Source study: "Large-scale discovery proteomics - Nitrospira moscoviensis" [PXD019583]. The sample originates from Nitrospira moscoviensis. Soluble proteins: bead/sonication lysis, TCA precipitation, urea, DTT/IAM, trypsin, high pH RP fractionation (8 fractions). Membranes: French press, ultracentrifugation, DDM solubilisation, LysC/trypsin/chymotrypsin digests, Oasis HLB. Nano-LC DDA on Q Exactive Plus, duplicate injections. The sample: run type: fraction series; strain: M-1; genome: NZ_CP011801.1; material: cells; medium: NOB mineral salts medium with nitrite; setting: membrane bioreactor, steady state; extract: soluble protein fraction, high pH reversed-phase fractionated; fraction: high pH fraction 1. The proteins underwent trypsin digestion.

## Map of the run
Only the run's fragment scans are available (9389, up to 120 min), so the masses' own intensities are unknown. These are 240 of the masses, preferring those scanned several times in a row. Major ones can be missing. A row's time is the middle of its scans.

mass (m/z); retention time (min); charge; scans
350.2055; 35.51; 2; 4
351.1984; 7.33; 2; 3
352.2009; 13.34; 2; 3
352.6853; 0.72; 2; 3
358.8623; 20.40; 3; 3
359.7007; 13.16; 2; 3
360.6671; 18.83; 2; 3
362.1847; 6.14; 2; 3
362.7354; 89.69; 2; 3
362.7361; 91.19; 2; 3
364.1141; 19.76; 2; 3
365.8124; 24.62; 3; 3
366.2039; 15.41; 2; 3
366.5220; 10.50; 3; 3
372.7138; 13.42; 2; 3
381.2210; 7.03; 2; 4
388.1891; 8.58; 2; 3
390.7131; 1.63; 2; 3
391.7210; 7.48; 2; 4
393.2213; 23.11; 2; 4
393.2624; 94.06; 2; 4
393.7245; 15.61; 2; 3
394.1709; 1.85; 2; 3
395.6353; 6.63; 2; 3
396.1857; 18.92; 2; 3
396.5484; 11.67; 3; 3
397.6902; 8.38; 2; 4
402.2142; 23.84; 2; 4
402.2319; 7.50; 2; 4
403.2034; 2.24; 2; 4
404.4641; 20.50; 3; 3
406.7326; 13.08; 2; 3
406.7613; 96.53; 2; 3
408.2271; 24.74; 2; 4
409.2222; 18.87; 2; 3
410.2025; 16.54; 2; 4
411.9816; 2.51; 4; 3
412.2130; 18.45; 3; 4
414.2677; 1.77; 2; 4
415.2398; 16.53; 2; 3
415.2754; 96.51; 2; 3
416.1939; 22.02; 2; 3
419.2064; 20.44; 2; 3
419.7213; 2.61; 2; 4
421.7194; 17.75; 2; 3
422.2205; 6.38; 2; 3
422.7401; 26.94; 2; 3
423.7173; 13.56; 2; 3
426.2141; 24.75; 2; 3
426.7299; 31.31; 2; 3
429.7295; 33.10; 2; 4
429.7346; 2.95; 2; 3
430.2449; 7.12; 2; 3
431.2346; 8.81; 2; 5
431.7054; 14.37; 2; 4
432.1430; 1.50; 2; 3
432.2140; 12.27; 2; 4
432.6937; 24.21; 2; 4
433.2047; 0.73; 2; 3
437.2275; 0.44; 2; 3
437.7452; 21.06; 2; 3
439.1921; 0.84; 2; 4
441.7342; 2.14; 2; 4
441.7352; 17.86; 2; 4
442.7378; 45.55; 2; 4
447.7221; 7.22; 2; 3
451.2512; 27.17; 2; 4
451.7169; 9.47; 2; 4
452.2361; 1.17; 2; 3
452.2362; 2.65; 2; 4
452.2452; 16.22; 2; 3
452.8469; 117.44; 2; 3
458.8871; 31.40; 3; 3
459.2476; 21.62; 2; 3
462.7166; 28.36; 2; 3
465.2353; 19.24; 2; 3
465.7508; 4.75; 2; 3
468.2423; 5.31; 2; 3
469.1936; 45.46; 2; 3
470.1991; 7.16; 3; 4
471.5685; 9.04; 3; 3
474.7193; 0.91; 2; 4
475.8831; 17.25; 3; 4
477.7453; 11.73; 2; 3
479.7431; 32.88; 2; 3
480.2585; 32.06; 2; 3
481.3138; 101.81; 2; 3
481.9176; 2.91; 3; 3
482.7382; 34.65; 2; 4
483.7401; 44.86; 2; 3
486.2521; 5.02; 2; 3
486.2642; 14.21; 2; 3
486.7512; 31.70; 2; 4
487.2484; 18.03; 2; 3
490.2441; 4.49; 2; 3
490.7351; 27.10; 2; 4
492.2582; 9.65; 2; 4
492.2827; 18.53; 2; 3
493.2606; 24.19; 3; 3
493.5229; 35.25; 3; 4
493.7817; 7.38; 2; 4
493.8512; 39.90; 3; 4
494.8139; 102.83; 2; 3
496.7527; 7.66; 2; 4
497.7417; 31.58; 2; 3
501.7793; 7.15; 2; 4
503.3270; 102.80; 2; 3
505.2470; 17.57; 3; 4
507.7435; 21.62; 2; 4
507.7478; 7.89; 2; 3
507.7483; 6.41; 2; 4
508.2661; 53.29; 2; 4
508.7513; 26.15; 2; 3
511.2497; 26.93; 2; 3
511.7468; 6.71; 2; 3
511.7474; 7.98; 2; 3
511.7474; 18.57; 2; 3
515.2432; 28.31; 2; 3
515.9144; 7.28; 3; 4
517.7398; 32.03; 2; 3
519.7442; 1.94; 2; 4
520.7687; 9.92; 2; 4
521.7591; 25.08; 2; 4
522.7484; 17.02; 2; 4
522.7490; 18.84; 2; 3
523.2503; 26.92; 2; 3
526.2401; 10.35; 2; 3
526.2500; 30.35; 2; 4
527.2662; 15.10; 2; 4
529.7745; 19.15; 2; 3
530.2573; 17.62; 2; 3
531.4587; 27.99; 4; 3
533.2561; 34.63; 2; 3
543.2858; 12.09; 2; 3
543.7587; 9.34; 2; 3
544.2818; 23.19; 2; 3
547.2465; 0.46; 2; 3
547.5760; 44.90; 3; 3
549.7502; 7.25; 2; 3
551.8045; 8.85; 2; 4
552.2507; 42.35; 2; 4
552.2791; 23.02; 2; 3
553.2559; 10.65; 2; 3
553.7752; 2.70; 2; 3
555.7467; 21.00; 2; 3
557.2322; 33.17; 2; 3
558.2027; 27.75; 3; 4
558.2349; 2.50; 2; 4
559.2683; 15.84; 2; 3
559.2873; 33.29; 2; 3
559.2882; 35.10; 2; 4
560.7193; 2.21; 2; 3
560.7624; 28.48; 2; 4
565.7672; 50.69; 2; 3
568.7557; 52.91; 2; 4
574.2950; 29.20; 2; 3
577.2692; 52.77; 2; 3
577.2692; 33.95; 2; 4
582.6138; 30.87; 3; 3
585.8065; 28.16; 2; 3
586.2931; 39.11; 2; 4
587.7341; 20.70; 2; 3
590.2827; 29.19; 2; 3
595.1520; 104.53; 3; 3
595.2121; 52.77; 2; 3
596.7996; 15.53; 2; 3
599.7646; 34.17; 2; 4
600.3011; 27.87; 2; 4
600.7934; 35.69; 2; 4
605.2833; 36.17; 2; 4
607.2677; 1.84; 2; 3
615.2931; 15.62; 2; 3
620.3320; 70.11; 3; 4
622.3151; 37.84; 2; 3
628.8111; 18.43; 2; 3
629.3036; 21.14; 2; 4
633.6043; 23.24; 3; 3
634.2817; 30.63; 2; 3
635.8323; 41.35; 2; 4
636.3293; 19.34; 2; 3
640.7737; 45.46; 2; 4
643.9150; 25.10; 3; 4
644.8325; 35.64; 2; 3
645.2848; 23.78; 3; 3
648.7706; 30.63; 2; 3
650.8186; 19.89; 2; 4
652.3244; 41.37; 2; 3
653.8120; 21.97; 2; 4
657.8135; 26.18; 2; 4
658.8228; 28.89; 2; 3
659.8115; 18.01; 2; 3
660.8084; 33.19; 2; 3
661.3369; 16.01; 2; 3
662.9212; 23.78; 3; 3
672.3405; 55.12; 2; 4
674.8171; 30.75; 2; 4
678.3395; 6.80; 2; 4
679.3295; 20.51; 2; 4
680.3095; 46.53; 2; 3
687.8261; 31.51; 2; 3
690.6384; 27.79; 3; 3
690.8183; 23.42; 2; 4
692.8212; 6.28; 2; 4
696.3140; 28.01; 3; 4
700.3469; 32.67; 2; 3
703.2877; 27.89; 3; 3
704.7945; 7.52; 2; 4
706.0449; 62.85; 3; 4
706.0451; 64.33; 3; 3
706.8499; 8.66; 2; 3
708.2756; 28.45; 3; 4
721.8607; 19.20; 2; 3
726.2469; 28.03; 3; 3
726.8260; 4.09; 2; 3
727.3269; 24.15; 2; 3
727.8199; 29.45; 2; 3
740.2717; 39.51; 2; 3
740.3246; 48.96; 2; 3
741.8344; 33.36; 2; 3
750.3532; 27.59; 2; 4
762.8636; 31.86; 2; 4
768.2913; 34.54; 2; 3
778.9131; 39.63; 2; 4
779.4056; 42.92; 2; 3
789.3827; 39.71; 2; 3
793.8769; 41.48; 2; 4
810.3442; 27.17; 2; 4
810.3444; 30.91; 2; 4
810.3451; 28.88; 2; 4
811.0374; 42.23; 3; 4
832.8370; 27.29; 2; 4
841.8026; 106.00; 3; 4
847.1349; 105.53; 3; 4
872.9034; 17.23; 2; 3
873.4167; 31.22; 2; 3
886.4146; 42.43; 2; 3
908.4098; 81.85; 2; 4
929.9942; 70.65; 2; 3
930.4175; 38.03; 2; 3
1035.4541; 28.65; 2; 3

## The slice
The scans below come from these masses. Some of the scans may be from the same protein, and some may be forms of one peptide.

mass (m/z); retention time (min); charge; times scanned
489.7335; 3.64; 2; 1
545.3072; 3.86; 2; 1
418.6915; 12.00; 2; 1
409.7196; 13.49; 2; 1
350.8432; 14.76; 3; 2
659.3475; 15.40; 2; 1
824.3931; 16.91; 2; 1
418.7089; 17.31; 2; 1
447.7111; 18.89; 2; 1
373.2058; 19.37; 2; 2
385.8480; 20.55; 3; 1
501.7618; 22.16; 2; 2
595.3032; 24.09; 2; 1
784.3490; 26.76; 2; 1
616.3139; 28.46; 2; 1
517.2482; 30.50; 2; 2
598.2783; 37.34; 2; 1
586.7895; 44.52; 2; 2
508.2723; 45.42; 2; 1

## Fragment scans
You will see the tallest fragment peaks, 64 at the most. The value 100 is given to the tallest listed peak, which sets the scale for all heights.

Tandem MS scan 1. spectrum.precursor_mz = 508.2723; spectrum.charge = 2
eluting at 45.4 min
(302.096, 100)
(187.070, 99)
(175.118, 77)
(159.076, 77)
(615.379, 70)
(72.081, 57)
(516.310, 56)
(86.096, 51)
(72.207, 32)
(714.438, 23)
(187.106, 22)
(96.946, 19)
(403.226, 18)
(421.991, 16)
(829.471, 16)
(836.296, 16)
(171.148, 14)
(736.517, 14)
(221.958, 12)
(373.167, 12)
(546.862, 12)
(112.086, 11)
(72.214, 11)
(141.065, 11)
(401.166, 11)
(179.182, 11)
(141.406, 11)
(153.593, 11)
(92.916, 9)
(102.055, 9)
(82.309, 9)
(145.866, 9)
Peak assignments:
* 72.081 = immonium V
* 86.096 = immonium L/I
* 112.086 = immonium R-NH3
* 159.076 = a_2
* 175.118 = y_1
* 187.070 = b_2
* 302.096 = b_3
* 373.167 = a_4
* 401.166 = b_4
* 403.226 = y_3
* 516.310 = y_4
* 615.379 = y_5
* 714.438 = y_6
* 829.471 = y_7
Match: DADVVLIDR (99%)

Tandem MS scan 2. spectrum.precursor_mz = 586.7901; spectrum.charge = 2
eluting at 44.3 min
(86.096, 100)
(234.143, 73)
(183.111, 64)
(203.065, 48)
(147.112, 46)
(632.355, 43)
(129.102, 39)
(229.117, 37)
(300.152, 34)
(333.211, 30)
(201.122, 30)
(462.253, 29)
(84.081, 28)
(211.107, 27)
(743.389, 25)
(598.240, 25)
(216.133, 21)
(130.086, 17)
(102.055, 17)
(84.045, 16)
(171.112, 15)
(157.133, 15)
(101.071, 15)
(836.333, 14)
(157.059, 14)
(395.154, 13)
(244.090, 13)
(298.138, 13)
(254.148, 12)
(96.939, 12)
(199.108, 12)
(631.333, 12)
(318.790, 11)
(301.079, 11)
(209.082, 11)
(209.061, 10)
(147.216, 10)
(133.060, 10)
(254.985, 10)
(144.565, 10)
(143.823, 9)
Peak assignments:
* 84.045 = a_1
* 84.081 = immonium K-NH3
* 86.096 = immonium L/I
* 101.071 = immonium Q
* 102.055 = immonium E
* 129.102 = y_1-H2O
* 130.086 = y_1-NH3
* 147.112 = y_1
* 171.112 = internal-GI
* 183.111 = a_2
* 201.122 = internal-EV-CO
* 203.065 = internal-SD
* 211.107 = b_2
* 216.133 = y_2-H2O
* 229.117 = internal-EV
* 234.143 = y_2
* 244.090 = internal-DQ
* 298.138 = b_3
* 300.152 = internal-GIE
* 333.211 = y_3
* 395.154 = b_4-H2O
* 462.253 = y_4
* 598.240 = b_6
* 632.355 = y_6
* 743.389 = y_7-NH3
Match: (pyro)-QVSDQGIEVSK (99%)

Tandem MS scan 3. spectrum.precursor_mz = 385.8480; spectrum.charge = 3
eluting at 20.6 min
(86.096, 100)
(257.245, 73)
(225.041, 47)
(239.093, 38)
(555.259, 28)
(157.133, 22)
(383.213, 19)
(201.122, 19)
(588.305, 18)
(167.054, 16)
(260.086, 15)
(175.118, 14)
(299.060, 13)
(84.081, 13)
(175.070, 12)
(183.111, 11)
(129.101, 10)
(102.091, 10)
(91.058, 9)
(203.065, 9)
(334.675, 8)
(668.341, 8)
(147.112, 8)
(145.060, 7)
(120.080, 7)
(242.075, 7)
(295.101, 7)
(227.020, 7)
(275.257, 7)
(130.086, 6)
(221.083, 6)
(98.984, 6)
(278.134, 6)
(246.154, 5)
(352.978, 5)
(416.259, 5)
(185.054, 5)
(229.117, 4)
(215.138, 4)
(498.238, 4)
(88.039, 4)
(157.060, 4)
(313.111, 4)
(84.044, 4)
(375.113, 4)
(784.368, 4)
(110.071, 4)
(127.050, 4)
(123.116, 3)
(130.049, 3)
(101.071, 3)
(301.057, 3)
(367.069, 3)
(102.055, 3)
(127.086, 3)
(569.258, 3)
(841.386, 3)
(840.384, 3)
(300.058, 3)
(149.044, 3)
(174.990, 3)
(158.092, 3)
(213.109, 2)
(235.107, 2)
Peak assignments:
* 86.096 = immonium L/I
* 88.039 = immonium D
* 110.071 = immonium H
* 158.092 = y_1-NH3
* 175.118 = y_1
* 201.122 = a_2
* 229.117 = b_2
* 242.075 = internal-DSG-H2O
* 246.154 = y_2
* 260.086 = internal-DSG
* 278.134 = y_5^2
* 334.675 = y_6^2
* 375.113 = internal-DSGD
* 383.213 = y_3
* 498.238 = y_4
* 555.259 = y_5
* 668.341 = y_6
* 840.384 = y_8
* 841.386 = y_8 13C
Match: LDSGDLGDHAR (99%)

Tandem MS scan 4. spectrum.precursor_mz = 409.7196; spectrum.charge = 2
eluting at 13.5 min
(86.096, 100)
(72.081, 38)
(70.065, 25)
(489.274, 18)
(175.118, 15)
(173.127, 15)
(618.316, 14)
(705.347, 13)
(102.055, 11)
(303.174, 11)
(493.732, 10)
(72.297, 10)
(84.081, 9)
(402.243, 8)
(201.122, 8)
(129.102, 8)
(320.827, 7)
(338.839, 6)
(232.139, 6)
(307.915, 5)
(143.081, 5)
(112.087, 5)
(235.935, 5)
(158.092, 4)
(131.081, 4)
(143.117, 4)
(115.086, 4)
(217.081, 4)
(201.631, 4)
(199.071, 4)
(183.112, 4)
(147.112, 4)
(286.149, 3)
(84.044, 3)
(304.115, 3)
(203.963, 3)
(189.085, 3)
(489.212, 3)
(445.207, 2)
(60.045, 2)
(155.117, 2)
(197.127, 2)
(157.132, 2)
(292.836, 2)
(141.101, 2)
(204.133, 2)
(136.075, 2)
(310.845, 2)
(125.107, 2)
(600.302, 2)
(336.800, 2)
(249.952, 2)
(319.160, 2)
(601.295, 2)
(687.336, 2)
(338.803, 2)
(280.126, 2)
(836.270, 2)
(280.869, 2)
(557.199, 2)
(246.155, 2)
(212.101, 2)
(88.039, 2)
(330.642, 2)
Peak assignments:
* 60.045 = immonium S
* 72.081 = immonium V
* 84.044 = immonium E-H2O
* 86.096 = immonium L/I
* 102.055 = immonium E
* 112.087 = immonium R-NH3
* 158.092 = y_1-NH3
* 173.127 = a_2
* 175.118 = y_1
* 183.112 = b_2-H2O
* 189.085 = internal-SE-CO
* 199.071 = internal-SE-H2O
* 201.122 = b_2
* 217.081 = internal-SE
* 232.139 = y_2
* 286.149 = y_3-NH3
* 303.174 = y_3
* 402.243 = y_4
* 489.274 = y_5
* 600.302 = y_6-H2O
* 601.295 = y_6-NH3
* 618.316 = y_6
* 687.336 = y_7-H2O
* 705.347 = y_7
Match: LSESVAGR (99%)

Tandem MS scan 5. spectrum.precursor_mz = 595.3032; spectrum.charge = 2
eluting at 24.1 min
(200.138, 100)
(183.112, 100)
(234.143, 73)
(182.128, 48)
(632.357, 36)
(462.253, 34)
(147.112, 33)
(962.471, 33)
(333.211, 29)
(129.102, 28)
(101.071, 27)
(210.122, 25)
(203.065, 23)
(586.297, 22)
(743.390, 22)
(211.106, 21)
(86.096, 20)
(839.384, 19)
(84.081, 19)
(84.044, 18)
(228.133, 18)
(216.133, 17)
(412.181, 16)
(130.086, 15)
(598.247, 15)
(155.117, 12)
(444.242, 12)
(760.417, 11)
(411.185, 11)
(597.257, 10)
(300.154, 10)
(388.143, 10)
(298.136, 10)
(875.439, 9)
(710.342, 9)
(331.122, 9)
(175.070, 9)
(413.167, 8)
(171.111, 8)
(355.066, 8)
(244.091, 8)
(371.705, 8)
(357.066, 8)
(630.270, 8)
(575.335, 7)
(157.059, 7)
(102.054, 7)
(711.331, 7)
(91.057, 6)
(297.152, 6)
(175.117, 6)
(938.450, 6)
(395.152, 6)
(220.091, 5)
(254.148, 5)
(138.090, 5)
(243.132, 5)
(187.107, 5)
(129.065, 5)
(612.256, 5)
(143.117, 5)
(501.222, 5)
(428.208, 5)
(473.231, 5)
Compared with scan 2, this peptide measures about 17.03 Da heavier. Shared peaks include that scan's y_1, y_2, y_3, y_4 and y_6. Moved by the same mass: scan 2's b_2 to 228.133.
Peak assignments:
* 84.044 = immonium E-H2O
* 84.081 = immonium K-NH3
* 86.096 = immonium L/I
* 101.071 = a_1
* 102.054 = immonium E
* 129.102 = y_1-H2O
* 130.086 = y_1-NH3
* 143.117 = internal-GI-CO
* 147.112 = y_1
* 171.111 = internal-GI
* 175.070 = internal-SD-CO
* 187.107 = internal-VS
* 200.138 = a_2
* 203.065 = internal-SD
* 210.122 = b_2-H2O
* 211.106 = b_2-NH3
* 216.133 = y_2-H2O
* 228.133 = b_2
* 234.143 = y_2
* 243.132 = internal-IE
* 244.091 = internal-DQ
* 297.152 = b_3-H2O
* 298.136 = b_3-NH3
* 300.154 = internal-GIE
* 331.122 = internal-SDQ
* 333.211 = y_3
* 371.705 = y_7-H2O^2
* 388.143 = internal-SDQG
* 412.181 = b_4-H2O
* 413.167 = b_4-NH3
* 428.208 = internal-QGIE
* 444.242 = y_4-H2O
* 462.253 = y_4
* 473.231 = y_9-NH3^2
* 575.335 = y_5
* 586.297 = precursor-H2O^2
* 597.257 = b_6-H2O
* 598.247 = b_6-NH3
* 632.357 = y_6
* 710.342 = b_7-H2O
* 711.331 = b_7-NH3
* 743.390 = y_7-NH3
* 760.417 = y_7
* 839.384 = b_8-H2O
* 875.439 = y_8
* 938.450 = b_9-H2O
* 962.471 = y_9
Match: QVSDQGIEVSK (99%)

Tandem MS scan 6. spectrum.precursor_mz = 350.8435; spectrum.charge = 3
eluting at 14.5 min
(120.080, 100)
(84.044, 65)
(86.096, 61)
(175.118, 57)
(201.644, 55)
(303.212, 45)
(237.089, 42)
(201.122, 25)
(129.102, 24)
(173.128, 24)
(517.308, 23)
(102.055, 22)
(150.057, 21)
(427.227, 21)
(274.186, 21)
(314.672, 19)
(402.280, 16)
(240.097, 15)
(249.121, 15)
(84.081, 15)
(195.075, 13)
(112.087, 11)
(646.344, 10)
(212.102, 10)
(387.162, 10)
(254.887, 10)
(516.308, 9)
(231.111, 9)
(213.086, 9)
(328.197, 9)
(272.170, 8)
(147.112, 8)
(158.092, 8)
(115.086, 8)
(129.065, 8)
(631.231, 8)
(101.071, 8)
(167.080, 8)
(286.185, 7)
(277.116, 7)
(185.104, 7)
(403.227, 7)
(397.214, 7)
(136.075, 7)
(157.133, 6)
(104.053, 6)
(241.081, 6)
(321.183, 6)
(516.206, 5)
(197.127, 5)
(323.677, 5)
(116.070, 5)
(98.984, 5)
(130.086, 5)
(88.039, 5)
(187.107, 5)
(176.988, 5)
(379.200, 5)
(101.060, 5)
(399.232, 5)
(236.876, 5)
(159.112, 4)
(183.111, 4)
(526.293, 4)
Peak assignments:
* 84.044 = immonium E-H2O
* 84.081 = immonium K-NH3
* 88.039 = immonium D
* 101.071 = a_1
* 102.055 = immonium E
* 112.087 = immonium R-NH3
* 120.080 = immonium F
* 158.092 = y_1-NH3
* 175.118 = y_1
* 201.644 = y_3^2
* 240.097 = b_2-H2O
* 241.081 = b_2-NH3
* 249.121 = internal-EF-CO
* 277.116 = internal-EF
* 286.185 = y_2-NH3
* 303.212 = y_2
* 314.672 = y_5-H2O^2
* 323.677 = y_5^2
* 387.162 = b_3-H2O
* 397.214 = y_6^2
* 402.280 = y_3
* 516.206 = b_4-H2O
* 517.308 = y_4
* 631.231 = b_5-H2O
* 646.344 = y_5
Match: QEFEDVKR (99%)

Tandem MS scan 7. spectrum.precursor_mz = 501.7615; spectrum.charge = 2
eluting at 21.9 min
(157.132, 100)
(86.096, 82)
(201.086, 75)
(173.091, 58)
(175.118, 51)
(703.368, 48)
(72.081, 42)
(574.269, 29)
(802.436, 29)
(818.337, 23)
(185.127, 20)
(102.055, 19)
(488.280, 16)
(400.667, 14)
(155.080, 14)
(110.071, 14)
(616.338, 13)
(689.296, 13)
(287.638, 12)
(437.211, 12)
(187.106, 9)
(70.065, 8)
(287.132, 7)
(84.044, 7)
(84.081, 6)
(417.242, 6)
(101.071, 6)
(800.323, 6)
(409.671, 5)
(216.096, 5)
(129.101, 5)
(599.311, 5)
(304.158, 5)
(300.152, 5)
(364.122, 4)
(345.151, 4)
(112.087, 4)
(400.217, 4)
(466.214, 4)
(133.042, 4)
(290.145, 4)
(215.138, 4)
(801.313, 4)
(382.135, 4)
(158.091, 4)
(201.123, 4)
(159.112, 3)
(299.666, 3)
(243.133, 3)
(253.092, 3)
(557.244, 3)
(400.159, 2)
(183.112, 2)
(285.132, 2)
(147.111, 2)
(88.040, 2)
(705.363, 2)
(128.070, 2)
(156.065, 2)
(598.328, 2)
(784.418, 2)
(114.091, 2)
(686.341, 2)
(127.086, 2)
Peak assignments:
* 72.081 = immonium V
* 84.044 = immonium E-H2O
* 86.096 = immonium L/I
* 101.071 = immonium Q
* 102.055 = immonium E
* 112.087 = immonium R-NH3
* 157.132 = internal-AL-CO
* 158.091 = y_1-NH3
* 159.112 = internal-VS-CO
* 173.091 = a_2
* 175.118 = y_1
* 185.127 = internal-AL
* 187.106 = internal-VS
* 201.086 = b_2
* 215.138 = internal-LE-CO
* 216.096 = internal-SQ
* 243.133 = internal-LE
* 287.132 = y_2-NH3
* 299.666 = y_5-H2O^2
* 300.152 = b_3
* 304.158 = y_2
* 400.217 = y_3-NH3
* 417.242 = y_3
* 488.280 = y_4
* 598.328 = y_5-H2O
* 599.311 = y_5-NH3
* 616.338 = y_5
* 686.341 = y_6-NH3
* 703.368 = y_6
* 784.418 = y_7-H2O
* 802.436 = y_7
Match: AEVSQALER (99%)

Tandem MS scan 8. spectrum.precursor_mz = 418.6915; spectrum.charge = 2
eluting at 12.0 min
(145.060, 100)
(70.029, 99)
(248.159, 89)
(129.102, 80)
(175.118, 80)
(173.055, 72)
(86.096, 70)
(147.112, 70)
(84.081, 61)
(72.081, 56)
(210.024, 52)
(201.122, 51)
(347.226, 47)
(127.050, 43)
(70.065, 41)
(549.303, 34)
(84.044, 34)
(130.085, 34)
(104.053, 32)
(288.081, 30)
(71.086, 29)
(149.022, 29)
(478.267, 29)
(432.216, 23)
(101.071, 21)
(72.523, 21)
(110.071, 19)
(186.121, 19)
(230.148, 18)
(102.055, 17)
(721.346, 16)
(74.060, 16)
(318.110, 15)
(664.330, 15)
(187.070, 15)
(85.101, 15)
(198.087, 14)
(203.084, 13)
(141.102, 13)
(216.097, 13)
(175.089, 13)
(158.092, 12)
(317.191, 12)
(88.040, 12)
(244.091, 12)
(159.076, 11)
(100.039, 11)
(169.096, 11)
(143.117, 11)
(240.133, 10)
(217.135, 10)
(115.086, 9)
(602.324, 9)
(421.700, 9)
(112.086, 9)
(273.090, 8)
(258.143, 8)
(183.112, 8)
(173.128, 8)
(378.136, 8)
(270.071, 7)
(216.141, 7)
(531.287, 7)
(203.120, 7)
Peak assignments:
* 72.081 = immonium V
* 74.060 = immonium T
* 84.081 = immonium K-NH3
* 88.040 = a_1
* 104.053 = immonium M
* 129.102 = y_1-H2O
* 130.085 = y_1-NH3
* 145.060 = a_2
* 147.112 = y_1
* 173.055 = b_2
* 230.148 = y_2-H2O
* 244.091 = internal-GDA
* 248.159 = y_2
* 270.071 = b_3-H2O
* 288.081 = b_3
* 318.110 = internal-DAM
* 347.226 = y_3
* 478.267 = y_4
* 549.303 = y_5
* 664.330 = y_6
* 721.346 = y_7
Match: N(deam)GDAMVTK (99%)

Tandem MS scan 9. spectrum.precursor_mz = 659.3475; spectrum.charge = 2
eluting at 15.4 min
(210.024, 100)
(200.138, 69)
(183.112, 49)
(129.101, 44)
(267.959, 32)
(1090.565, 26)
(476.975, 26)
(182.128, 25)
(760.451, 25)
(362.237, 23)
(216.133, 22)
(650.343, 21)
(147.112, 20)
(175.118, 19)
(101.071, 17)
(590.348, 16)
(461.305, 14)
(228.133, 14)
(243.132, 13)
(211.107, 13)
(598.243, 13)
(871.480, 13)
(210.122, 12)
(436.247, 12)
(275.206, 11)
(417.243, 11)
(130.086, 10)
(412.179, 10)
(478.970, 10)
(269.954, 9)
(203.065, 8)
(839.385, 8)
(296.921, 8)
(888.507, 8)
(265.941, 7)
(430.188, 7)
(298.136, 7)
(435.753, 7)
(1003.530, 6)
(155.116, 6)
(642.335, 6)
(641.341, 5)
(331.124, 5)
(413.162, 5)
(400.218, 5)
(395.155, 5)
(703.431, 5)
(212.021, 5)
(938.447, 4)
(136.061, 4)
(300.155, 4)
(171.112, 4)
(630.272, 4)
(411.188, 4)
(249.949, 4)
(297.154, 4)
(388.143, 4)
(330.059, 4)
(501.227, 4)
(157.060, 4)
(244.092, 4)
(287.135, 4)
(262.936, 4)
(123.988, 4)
Relative to scan 5, the neutral mass is about 128.09 Da heavier. Recurring here: scan 5's b_2 and y_1. Moved by the same mass: scan 5's y_2 to 362.237 (y_3 here), y_3 to 461.305 (y_4 here), y_4 to 590.348 (y_5 here), y_5 to 703.431 (y_6 here), y_6 to 760.451 (y_7 here).
Peak assignments:
* 101.071 = a_1
* 129.101 = y_1-H2O
* 130.086 = y_1-NH3
* 147.112 = y_1
* 171.112 = internal-GI
* 200.138 = a_2
* 203.065 = internal-SD
* 210.122 = b_2-H2O
* 211.107 = b_2-NH3
* 216.133 = internal-SK
* 228.133 = b_2
* 243.132 = internal-IE
* 244.092 = internal-DQ
* 275.206 = y_2
* 297.154 = b_3-H2O
* 298.136 = b_3-NH3
* 300.155 = internal-GIE
* 331.124 = internal-SDQ
* 362.237 = y_3
* 388.143 = internal-SDQG
* 412.179 = b_4-H2O
* 413.162 = b_4-NH3
* 430.188 = b_4
* 435.753 = y_8-H2O^2
* 436.247 = y_8-NH3^2
* 461.305 = y_4
* 590.348 = y_5
* 598.243 = b_6-NH3
* 650.343 = precursor-H2O^2
* 703.431 = y_6
* 760.451 = y_7
* 839.385 = b_8-H2O
* 871.480 = y_8-NH3
* 888.507 = y_8
* 938.447 = b_9-H2O
* 1003.530 = y_9
* 1090.565 = y_10
Match: QVSDQGIEVSKK (99%)

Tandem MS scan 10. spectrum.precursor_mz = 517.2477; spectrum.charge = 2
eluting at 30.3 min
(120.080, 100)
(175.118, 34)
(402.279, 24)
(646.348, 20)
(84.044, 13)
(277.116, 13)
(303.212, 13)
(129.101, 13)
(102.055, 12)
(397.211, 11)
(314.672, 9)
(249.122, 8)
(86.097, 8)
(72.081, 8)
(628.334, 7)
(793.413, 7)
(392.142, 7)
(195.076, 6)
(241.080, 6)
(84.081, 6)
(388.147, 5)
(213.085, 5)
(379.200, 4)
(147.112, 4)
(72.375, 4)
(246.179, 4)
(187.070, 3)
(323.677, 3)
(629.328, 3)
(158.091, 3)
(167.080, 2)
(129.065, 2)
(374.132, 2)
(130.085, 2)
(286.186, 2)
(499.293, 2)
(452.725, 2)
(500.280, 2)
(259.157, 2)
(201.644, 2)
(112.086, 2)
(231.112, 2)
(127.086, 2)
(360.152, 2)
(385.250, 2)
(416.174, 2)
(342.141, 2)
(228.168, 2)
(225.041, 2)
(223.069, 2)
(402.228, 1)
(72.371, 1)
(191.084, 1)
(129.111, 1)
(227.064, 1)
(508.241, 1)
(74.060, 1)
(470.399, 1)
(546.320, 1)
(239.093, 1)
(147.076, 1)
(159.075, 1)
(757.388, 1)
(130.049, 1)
Compared with scan 6, the neutral mass is about 17.03 Da lighter. Shared peaks include that scan's y_1, y_2, y_3, y_5, y_5^2 and y_6^2.
Peak assignments:
* 72.081 = immonium V
* 84.044 = a_1
* 84.081 = immonium K-NH3
* 102.055 = immonium E
* 112.086 = immonium R-NH3
* 120.080 = immonium F
* 158.091 = y_1-NH3
* 175.118 = y_1
* 213.085 = a_2
* 223.069 = b_2-H2O
* 228.168 = internal-VK
* 241.080 = b_2
* 249.122 = internal-EF-CO
* 259.157 = y_4^2
* 277.116 = internal-EF
* 286.186 = y_2-NH3
* 303.212 = y_2
* 314.672 = y_5-H2O^2
* 323.677 = y_5^2
* 360.152 = a_3
* 374.132 = internal-FED-H2O
* 385.250 = y_3-NH3
* 388.147 = b_3
* 392.142 = internal-FED
* 397.211 = y_6^2
* 402.279 = y_3
* 452.725 = y_7-H2O^2
* 499.293 = y_4-H2O
* 500.280 = y_4-NH3
* 508.241 = precursor-H2O^2
* 628.334 = y_5-H2O
* 646.348 = y_5
* 793.413 = y_6
Match: (pyro)-QEFEDVKR (99%)

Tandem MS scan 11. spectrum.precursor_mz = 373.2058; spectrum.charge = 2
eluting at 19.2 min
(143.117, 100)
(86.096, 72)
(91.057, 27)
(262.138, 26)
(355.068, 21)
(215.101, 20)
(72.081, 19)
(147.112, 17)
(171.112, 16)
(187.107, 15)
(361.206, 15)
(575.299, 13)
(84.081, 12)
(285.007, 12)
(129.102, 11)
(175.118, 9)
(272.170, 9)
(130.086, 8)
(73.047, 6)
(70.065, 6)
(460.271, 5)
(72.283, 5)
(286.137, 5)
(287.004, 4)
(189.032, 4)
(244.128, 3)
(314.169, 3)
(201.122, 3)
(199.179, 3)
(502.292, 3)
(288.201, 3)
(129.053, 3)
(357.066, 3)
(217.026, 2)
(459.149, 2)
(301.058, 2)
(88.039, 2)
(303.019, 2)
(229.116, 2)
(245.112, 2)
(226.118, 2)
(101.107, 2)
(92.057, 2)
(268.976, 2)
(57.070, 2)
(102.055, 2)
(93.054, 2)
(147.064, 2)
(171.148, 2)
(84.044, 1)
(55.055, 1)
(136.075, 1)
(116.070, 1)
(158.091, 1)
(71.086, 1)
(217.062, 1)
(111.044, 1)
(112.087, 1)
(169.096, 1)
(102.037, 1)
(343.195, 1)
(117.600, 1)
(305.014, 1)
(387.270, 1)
Peak assignments:
* 72.081 = immonium V
* 84.081 = immonium K-NH3
* 86.096 = immonium L/I
* 88.039 = immonium D
* 101.107 = immonium K
* 129.102 = y_1-H2O
* 130.086 = y_1-NH3
* 143.117 = a_2
* 147.112 = y_1
* 171.112 = b_2
* 187.107 = internal-DV-CO
* 201.122 = internal-LD-CO
* 215.101 = internal-DV
* 229.116 = internal-LD
* 244.128 = y_2-H2O
* 245.112 = y_2-NH3
* 262.138 = y_2
* 286.137 = b_3
* 314.169 = internal-DVV
* 343.195 = y_3-H2O
* 361.206 = y_3
* 460.271 = y_4
* 575.299 = y_5
Match: GLDVVDK (98%)

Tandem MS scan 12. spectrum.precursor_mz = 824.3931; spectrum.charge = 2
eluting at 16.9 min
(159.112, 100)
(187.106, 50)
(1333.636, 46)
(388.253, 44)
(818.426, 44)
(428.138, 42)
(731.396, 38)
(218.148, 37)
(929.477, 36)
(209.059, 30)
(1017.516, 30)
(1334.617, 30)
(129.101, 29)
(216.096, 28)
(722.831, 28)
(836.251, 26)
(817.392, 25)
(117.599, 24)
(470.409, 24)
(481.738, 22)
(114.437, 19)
Peak assignments:
* 129.101 = y_1-H2O
* 159.112 = a_2
* 187.106 = b_2
* 216.096 = internal-QS
* 218.148 = y_2
* 388.253 = y_4
* 722.831 = y_15-NH3^2
* 731.396 = y_7
* 818.426 = y_8
* 929.477 = y_9-NH3
* 1017.516 = y_10
* 1333.636 = y_14
Match: SVQSGGDAQSSQQGLAK (90%)

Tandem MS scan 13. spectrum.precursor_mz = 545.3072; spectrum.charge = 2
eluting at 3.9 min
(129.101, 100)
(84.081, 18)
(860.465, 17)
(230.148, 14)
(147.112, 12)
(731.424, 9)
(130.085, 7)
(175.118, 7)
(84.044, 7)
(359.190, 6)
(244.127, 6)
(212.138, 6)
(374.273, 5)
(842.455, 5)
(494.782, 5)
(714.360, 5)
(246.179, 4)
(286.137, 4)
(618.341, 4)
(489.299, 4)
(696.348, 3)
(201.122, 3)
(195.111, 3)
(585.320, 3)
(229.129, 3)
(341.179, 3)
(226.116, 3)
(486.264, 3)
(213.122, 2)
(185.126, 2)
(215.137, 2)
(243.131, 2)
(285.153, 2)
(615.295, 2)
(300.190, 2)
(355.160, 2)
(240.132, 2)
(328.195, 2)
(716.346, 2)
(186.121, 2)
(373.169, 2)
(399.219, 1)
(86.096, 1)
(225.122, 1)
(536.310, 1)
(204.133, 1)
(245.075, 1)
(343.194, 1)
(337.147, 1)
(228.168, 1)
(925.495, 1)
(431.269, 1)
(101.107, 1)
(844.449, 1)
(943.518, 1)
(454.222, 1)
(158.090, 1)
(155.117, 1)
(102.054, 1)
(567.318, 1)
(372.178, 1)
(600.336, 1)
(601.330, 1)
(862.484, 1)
Peak assignments:
* 84.044 = immonium E-H2O
* 84.081 = immonium K-NH3
* 86.096 = immonium L/I
* 101.107 = immonium K
* 102.054 = immonium E
* 129.101 = y_1-H2O
* 130.085 = y_1-NH3
* 147.112 = y_1
* 212.138 = b_2-H2O
* 213.122 = b_2-NH3
* 228.168 = y_2-H2O
* 230.148 = b_2
* 246.179 = y_2
* 341.179 = b_3-H2O
* 343.194 = internal-DKV
* 355.160 = internal-EDK-H2O
* 359.190 = b_3
* 373.169 = internal-EDK
* 374.273 = y_3
* 489.299 = y_4
* 494.782 = y_8^2
* 600.336 = y_5-H2O
* 618.341 = y_5
* 716.346 = b_6
* 731.424 = y_6
* 842.455 = y_7-H2O
* 860.465 = y_7
* 925.495 = b_8-H2O
Match: TKELEDKVK (99%)

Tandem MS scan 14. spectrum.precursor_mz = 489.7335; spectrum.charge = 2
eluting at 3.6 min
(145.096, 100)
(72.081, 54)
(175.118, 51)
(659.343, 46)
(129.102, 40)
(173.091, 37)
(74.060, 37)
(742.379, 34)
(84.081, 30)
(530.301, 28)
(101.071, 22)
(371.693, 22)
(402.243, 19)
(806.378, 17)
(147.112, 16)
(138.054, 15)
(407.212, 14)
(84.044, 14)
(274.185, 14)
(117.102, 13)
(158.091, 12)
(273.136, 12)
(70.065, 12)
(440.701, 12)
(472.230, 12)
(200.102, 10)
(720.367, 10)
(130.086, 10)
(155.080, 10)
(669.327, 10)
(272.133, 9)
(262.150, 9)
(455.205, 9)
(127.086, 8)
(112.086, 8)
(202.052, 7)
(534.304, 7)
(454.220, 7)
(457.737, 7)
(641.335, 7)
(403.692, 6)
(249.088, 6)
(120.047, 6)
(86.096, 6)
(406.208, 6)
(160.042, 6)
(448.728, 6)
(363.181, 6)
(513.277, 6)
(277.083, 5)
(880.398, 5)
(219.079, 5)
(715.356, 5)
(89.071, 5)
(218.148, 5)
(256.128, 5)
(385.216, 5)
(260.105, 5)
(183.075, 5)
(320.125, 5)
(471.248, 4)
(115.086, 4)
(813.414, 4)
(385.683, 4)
Peak assignments:
* 72.081 = immonium V
* 74.060 = a_1
* 84.044 = immonium E-H2O
* 101.071 = immonium Q
* 112.086 = immonium R-NH3
* 145.096 = a_2
* 155.080 = b_2-H2O
* 158.091 = y_1-NH3
* 173.091 = b_2
* 175.118 = y_1
* 219.079 = internal-AM(ox)
* 249.088 = internal-M(ox)E-CO
* 256.128 = b_3-CH4SO
* 274.185 = y_2
* 277.083 = internal-M(ox)E
* 320.125 = b_3
* 371.693 = y_6-CH4SO^2
* 385.216 = y_3-NH3
* 402.243 = y_3
* 403.692 = y_6^2
* 457.737 = precursor-CH4SO^2
* 513.277 = y_4-NH3
* 530.301 = y_4
* 641.335 = y_5-H2O
* 659.343 = y_5
* 742.379 = y_6-CH4SO
* 806.378 = y_6
* 813.414 = y_7-CH4SO
Match: TAM(ox)EQQVR (99%)

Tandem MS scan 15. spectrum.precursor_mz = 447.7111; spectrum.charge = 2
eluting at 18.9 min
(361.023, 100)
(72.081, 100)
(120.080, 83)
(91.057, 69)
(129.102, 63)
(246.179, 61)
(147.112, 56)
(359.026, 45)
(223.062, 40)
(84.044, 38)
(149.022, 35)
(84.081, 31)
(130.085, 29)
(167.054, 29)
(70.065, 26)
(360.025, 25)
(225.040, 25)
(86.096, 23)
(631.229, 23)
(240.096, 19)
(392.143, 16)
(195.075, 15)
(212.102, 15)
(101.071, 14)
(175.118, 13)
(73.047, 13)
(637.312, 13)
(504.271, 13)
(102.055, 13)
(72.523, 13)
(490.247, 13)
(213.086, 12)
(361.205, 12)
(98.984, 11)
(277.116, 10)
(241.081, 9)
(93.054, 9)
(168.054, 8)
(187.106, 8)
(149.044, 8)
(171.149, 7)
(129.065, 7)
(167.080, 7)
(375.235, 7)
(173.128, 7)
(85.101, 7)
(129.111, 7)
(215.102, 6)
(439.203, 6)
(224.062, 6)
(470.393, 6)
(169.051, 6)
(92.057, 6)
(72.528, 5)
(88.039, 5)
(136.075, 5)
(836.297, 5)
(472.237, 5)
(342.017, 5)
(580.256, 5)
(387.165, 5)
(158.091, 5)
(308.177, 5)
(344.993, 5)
Against scan 6, this peptide measures about 156.10 Da lighter. Shifted by that mass: that scan's y_2 to 147.112 (y_1 here), y_3 to 246.179 (y_2 here), y_4 to 361.205 (y_3 here), y_5 to 490.247 (y_4 here).
Peak assignments:
* 72.081 = immonium V
* 84.044 = immonium E-H2O
* 84.081 = immonium K-NH3
* 88.039 = immonium D
* 101.071 = a_1
* 102.055 = immonium E
* 120.080 = immonium F
* 129.102 = y_1-H2O
* 130.085 = y_1-NH3
* 147.112 = y_1
* 240.096 = b_2-H2O
* 241.081 = b_2-NH3
* 246.179 = y_2
* 361.205 = y_3
* 387.165 = b_3-H2O
* 392.143 = internal-FED
* 472.237 = y_4-H2O
* 490.247 = y_4
* 631.229 = b_5-H2O
* 637.312 = y_5
Match: QEFEDVK (99%)

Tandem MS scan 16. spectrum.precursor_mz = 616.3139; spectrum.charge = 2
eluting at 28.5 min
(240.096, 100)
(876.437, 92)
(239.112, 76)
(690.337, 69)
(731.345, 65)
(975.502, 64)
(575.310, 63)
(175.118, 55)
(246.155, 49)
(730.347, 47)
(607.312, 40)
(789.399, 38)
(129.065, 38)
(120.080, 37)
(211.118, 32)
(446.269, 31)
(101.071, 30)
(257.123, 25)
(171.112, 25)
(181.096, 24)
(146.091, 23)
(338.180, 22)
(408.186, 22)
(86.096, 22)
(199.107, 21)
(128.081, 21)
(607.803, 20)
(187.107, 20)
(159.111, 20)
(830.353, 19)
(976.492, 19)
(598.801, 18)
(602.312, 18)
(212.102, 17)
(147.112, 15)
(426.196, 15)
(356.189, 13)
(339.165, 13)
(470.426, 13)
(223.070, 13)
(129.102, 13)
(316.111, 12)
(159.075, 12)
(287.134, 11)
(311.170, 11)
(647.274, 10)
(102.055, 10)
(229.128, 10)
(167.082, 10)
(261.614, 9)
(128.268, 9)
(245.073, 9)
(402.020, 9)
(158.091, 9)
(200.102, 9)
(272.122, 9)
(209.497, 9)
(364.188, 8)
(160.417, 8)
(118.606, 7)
Peak assignments:
* 101.071 = a_1
* 102.055 = immonium E
* 158.091 = y_1-NH3
* 159.111 = internal-VS-CO
* 175.118 = y_1
* 187.107 = internal-VS
* 229.128 = a_2
* 239.112 = b_2-H2O
* 240.096 = b_2-NH3
* 245.073 = internal-DE
* 257.123 = b_2
* 316.111 = internal-DEA
* 338.180 = b_3-H2O
* 339.165 = b_3-NH3
* 356.189 = b_3
* 426.196 = b_4-NH3
* 446.269 = y_4
* 575.310 = y_5
* 607.312 = precursor-H2O^2
* 607.803 = precursor-NH3^2
* 690.337 = y_6
* 789.399 = y_7
* 876.437 = y_8
* 975.502 = y_9
Match: QQVSVDEATVR (99%)

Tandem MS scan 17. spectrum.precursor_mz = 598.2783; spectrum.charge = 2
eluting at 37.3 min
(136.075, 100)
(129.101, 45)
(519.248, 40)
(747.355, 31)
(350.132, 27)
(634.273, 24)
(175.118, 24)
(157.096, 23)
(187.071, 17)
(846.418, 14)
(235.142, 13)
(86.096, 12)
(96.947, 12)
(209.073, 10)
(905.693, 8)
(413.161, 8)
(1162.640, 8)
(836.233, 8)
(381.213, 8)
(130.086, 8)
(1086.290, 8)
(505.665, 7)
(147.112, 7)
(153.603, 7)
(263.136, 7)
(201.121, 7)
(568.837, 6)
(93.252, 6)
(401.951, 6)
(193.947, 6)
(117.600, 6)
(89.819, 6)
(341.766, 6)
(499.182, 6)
Peak assignments:
* 86.096 = immonium L/I
* 136.075 = immonium Y
* 175.118 = y_1
* 187.071 = b_2
* 235.142 = internal-YV-CO
* 263.136 = internal-YV
* 350.132 = b_3
* 519.248 = y_5
* 634.273 = y_6
* 747.355 = y_7
* 846.418 = y_8
Match: ADYVLDGTADR (99%)

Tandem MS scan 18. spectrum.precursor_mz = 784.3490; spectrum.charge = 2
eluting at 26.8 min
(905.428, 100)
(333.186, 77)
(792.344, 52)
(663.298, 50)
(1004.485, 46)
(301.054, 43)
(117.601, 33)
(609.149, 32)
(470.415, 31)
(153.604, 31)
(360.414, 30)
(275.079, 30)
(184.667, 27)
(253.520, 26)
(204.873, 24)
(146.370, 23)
Peak assignments:
* 663.298 = b_6
* 792.344 = b_7
* 1004.485 = b_9
Match: ETGFEVEVITGEEE (45%)

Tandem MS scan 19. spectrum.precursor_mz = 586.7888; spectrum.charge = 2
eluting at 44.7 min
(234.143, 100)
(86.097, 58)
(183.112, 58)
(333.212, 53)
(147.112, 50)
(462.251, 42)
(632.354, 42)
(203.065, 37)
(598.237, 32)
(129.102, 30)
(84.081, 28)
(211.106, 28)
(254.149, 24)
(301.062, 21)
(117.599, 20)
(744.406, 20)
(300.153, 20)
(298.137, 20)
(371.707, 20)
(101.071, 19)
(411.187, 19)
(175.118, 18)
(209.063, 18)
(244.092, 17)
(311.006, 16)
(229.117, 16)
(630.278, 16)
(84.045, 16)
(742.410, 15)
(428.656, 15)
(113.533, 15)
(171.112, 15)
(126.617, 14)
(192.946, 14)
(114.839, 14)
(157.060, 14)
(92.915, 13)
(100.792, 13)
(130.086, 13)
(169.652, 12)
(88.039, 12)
The same precursor as scan 2 and at about the same time. The peaks in common include that scan's b_2, b_3, b_6, y_1, y_2, y_3, y_4 and y_6.
Peak assignments:
* 84.045 = a_1
* 84.081 = immonium K-NH3
* 86.097 = immonium L/I
* 88.039 = immonium D
* 101.071 = immonium Q
* 129.102 = y_1-H2O
* 130.086 = y_1-NH3
* 147.112 = y_1
* 171.112 = internal-GI
* 183.112 = a_2
* 203.065 = internal-SD
* 211.106 = b_2
* 229.117 = internal-EV
* 234.143 = y_2
* 244.092 = internal-DQ
* 298.137 = b_3
* 300.153 = internal-GIE
* 333.212 = y_3
* 371.707 = y_7-H2O^2
* 462.251 = y_4
* 598.237 = b_6
* 632.354 = y_6
* 742.410 = y_7-H2O
Match: (pyro)-QVSDQGIEVSK (99%)

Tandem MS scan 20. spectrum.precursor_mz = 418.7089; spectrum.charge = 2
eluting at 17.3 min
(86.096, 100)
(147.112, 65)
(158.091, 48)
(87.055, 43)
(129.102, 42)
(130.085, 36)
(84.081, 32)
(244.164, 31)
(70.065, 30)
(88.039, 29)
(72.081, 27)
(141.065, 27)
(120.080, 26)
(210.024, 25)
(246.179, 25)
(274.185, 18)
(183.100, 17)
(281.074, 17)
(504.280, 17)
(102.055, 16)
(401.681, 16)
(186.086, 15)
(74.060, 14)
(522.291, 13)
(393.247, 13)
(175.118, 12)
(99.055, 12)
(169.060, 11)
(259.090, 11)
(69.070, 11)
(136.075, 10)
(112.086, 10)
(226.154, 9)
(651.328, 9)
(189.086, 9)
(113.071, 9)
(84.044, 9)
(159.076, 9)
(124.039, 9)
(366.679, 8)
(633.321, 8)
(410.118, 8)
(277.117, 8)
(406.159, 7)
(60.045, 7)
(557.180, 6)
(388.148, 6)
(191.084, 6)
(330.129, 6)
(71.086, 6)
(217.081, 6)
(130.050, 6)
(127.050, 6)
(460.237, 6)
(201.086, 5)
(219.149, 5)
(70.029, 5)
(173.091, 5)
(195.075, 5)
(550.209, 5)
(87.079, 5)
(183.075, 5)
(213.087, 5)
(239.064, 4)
Peak assignments:
* 72.081 = immonium V
* 84.044 = immonium E-H2O
* 84.081 = immonium K-NH3
* 87.055 = a_1
* 102.055 = immonium E
* 120.080 = immonium F
* 129.102 = y_1-H2O
* 130.085 = y_1-NH3
* 147.112 = y_1
* 158.091 = a_2
* 169.060 = b_2-NH3
* 186.086 = b_2
* 246.179 = y_2
* 330.129 = internal-AEE
* 388.148 = internal-EEF-H2O
* 393.247 = y_3
* 406.159 = internal-EEF
* 504.280 = y_4-H2O
* 522.291 = y_4
* 633.321 = y_5-H2O
* 651.328 = y_5
Match: NAEEFVK (99%)

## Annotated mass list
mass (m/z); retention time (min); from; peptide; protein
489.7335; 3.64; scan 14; TAM(ox)EQQVR; Uncharacterized protein (A0A0K2G8V4)
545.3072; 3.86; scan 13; TKELEDKVK; Uncharacterized protein (A0A0K2G8V4)
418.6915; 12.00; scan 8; N(deam)GDAMVTK; Uncharacterized protein (A0A0K2GHA6)
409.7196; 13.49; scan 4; LSESVAGR; treT
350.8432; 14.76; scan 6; QEFEDVKR; Uncharacterized protein (A0A0K2G8V4)
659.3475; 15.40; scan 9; QVSDQGIEVSKK; Uncharacterized protein (A0A0K2GHA6)
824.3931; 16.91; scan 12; SVQSGGDAQSSQQGLAK; pal
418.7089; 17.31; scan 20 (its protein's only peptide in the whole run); NAEEFVK; pup (rests on one peptide)
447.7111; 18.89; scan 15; QEFEDVK; Uncharacterized protein (A0A0K2G8V4)
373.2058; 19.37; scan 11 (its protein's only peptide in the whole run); GLDVVDK; ppiC (rests on one peptide)
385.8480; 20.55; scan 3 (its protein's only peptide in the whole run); LDSGDLGDHAR; pncB (rests on one peptide)
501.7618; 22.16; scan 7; AEVSQALER; treT
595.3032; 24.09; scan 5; QVSDQGIEVSK; Uncharacterized protein (A0A0K2GHA6)
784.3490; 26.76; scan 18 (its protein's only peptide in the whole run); ETGFEVEVITGEEE (only a guess); gppA, if the peptide is right (rests on one peptide)
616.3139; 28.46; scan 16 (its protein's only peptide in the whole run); QQVSVDEATVR; Uncharacterized protein (A0A0K2GH24) (rests on one peptide)
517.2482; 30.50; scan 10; (pyro)-QEFEDVKR; Uncharacterized protein (A0A0K2G8V4)
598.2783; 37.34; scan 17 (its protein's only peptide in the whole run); ADYVLDGTADR; coaE (rests on one peptide)
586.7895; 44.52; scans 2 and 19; (pyro)-QVSDQGIEVSK; Uncharacterized protein (A0A0K2GHA6)
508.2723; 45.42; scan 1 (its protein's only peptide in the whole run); DADVVLIDR; ndh (rests on one peptide)

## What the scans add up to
- Scans 2, 5, 8, 9 and 19: 3 peptides of Uncharacterized protein (NITMOv2_3600, A0A0K2GHA6). These scans cover residues 75-94 of its 105 residues.
- Scans 4 and 7: 2 peptides of Trehalose synthase (treT, A0A0K2GH21). These scans cover residues 23-30 and 200-208 of its 401 residues.
- Scans 6, 10, 13, 14 and 15: 4 peptides of Uncharacterized protein (NITMOv2_0954, A0A0K2G8V4). These scans cover residues 47-54, 92-100 and 111-118 of its 229 residues.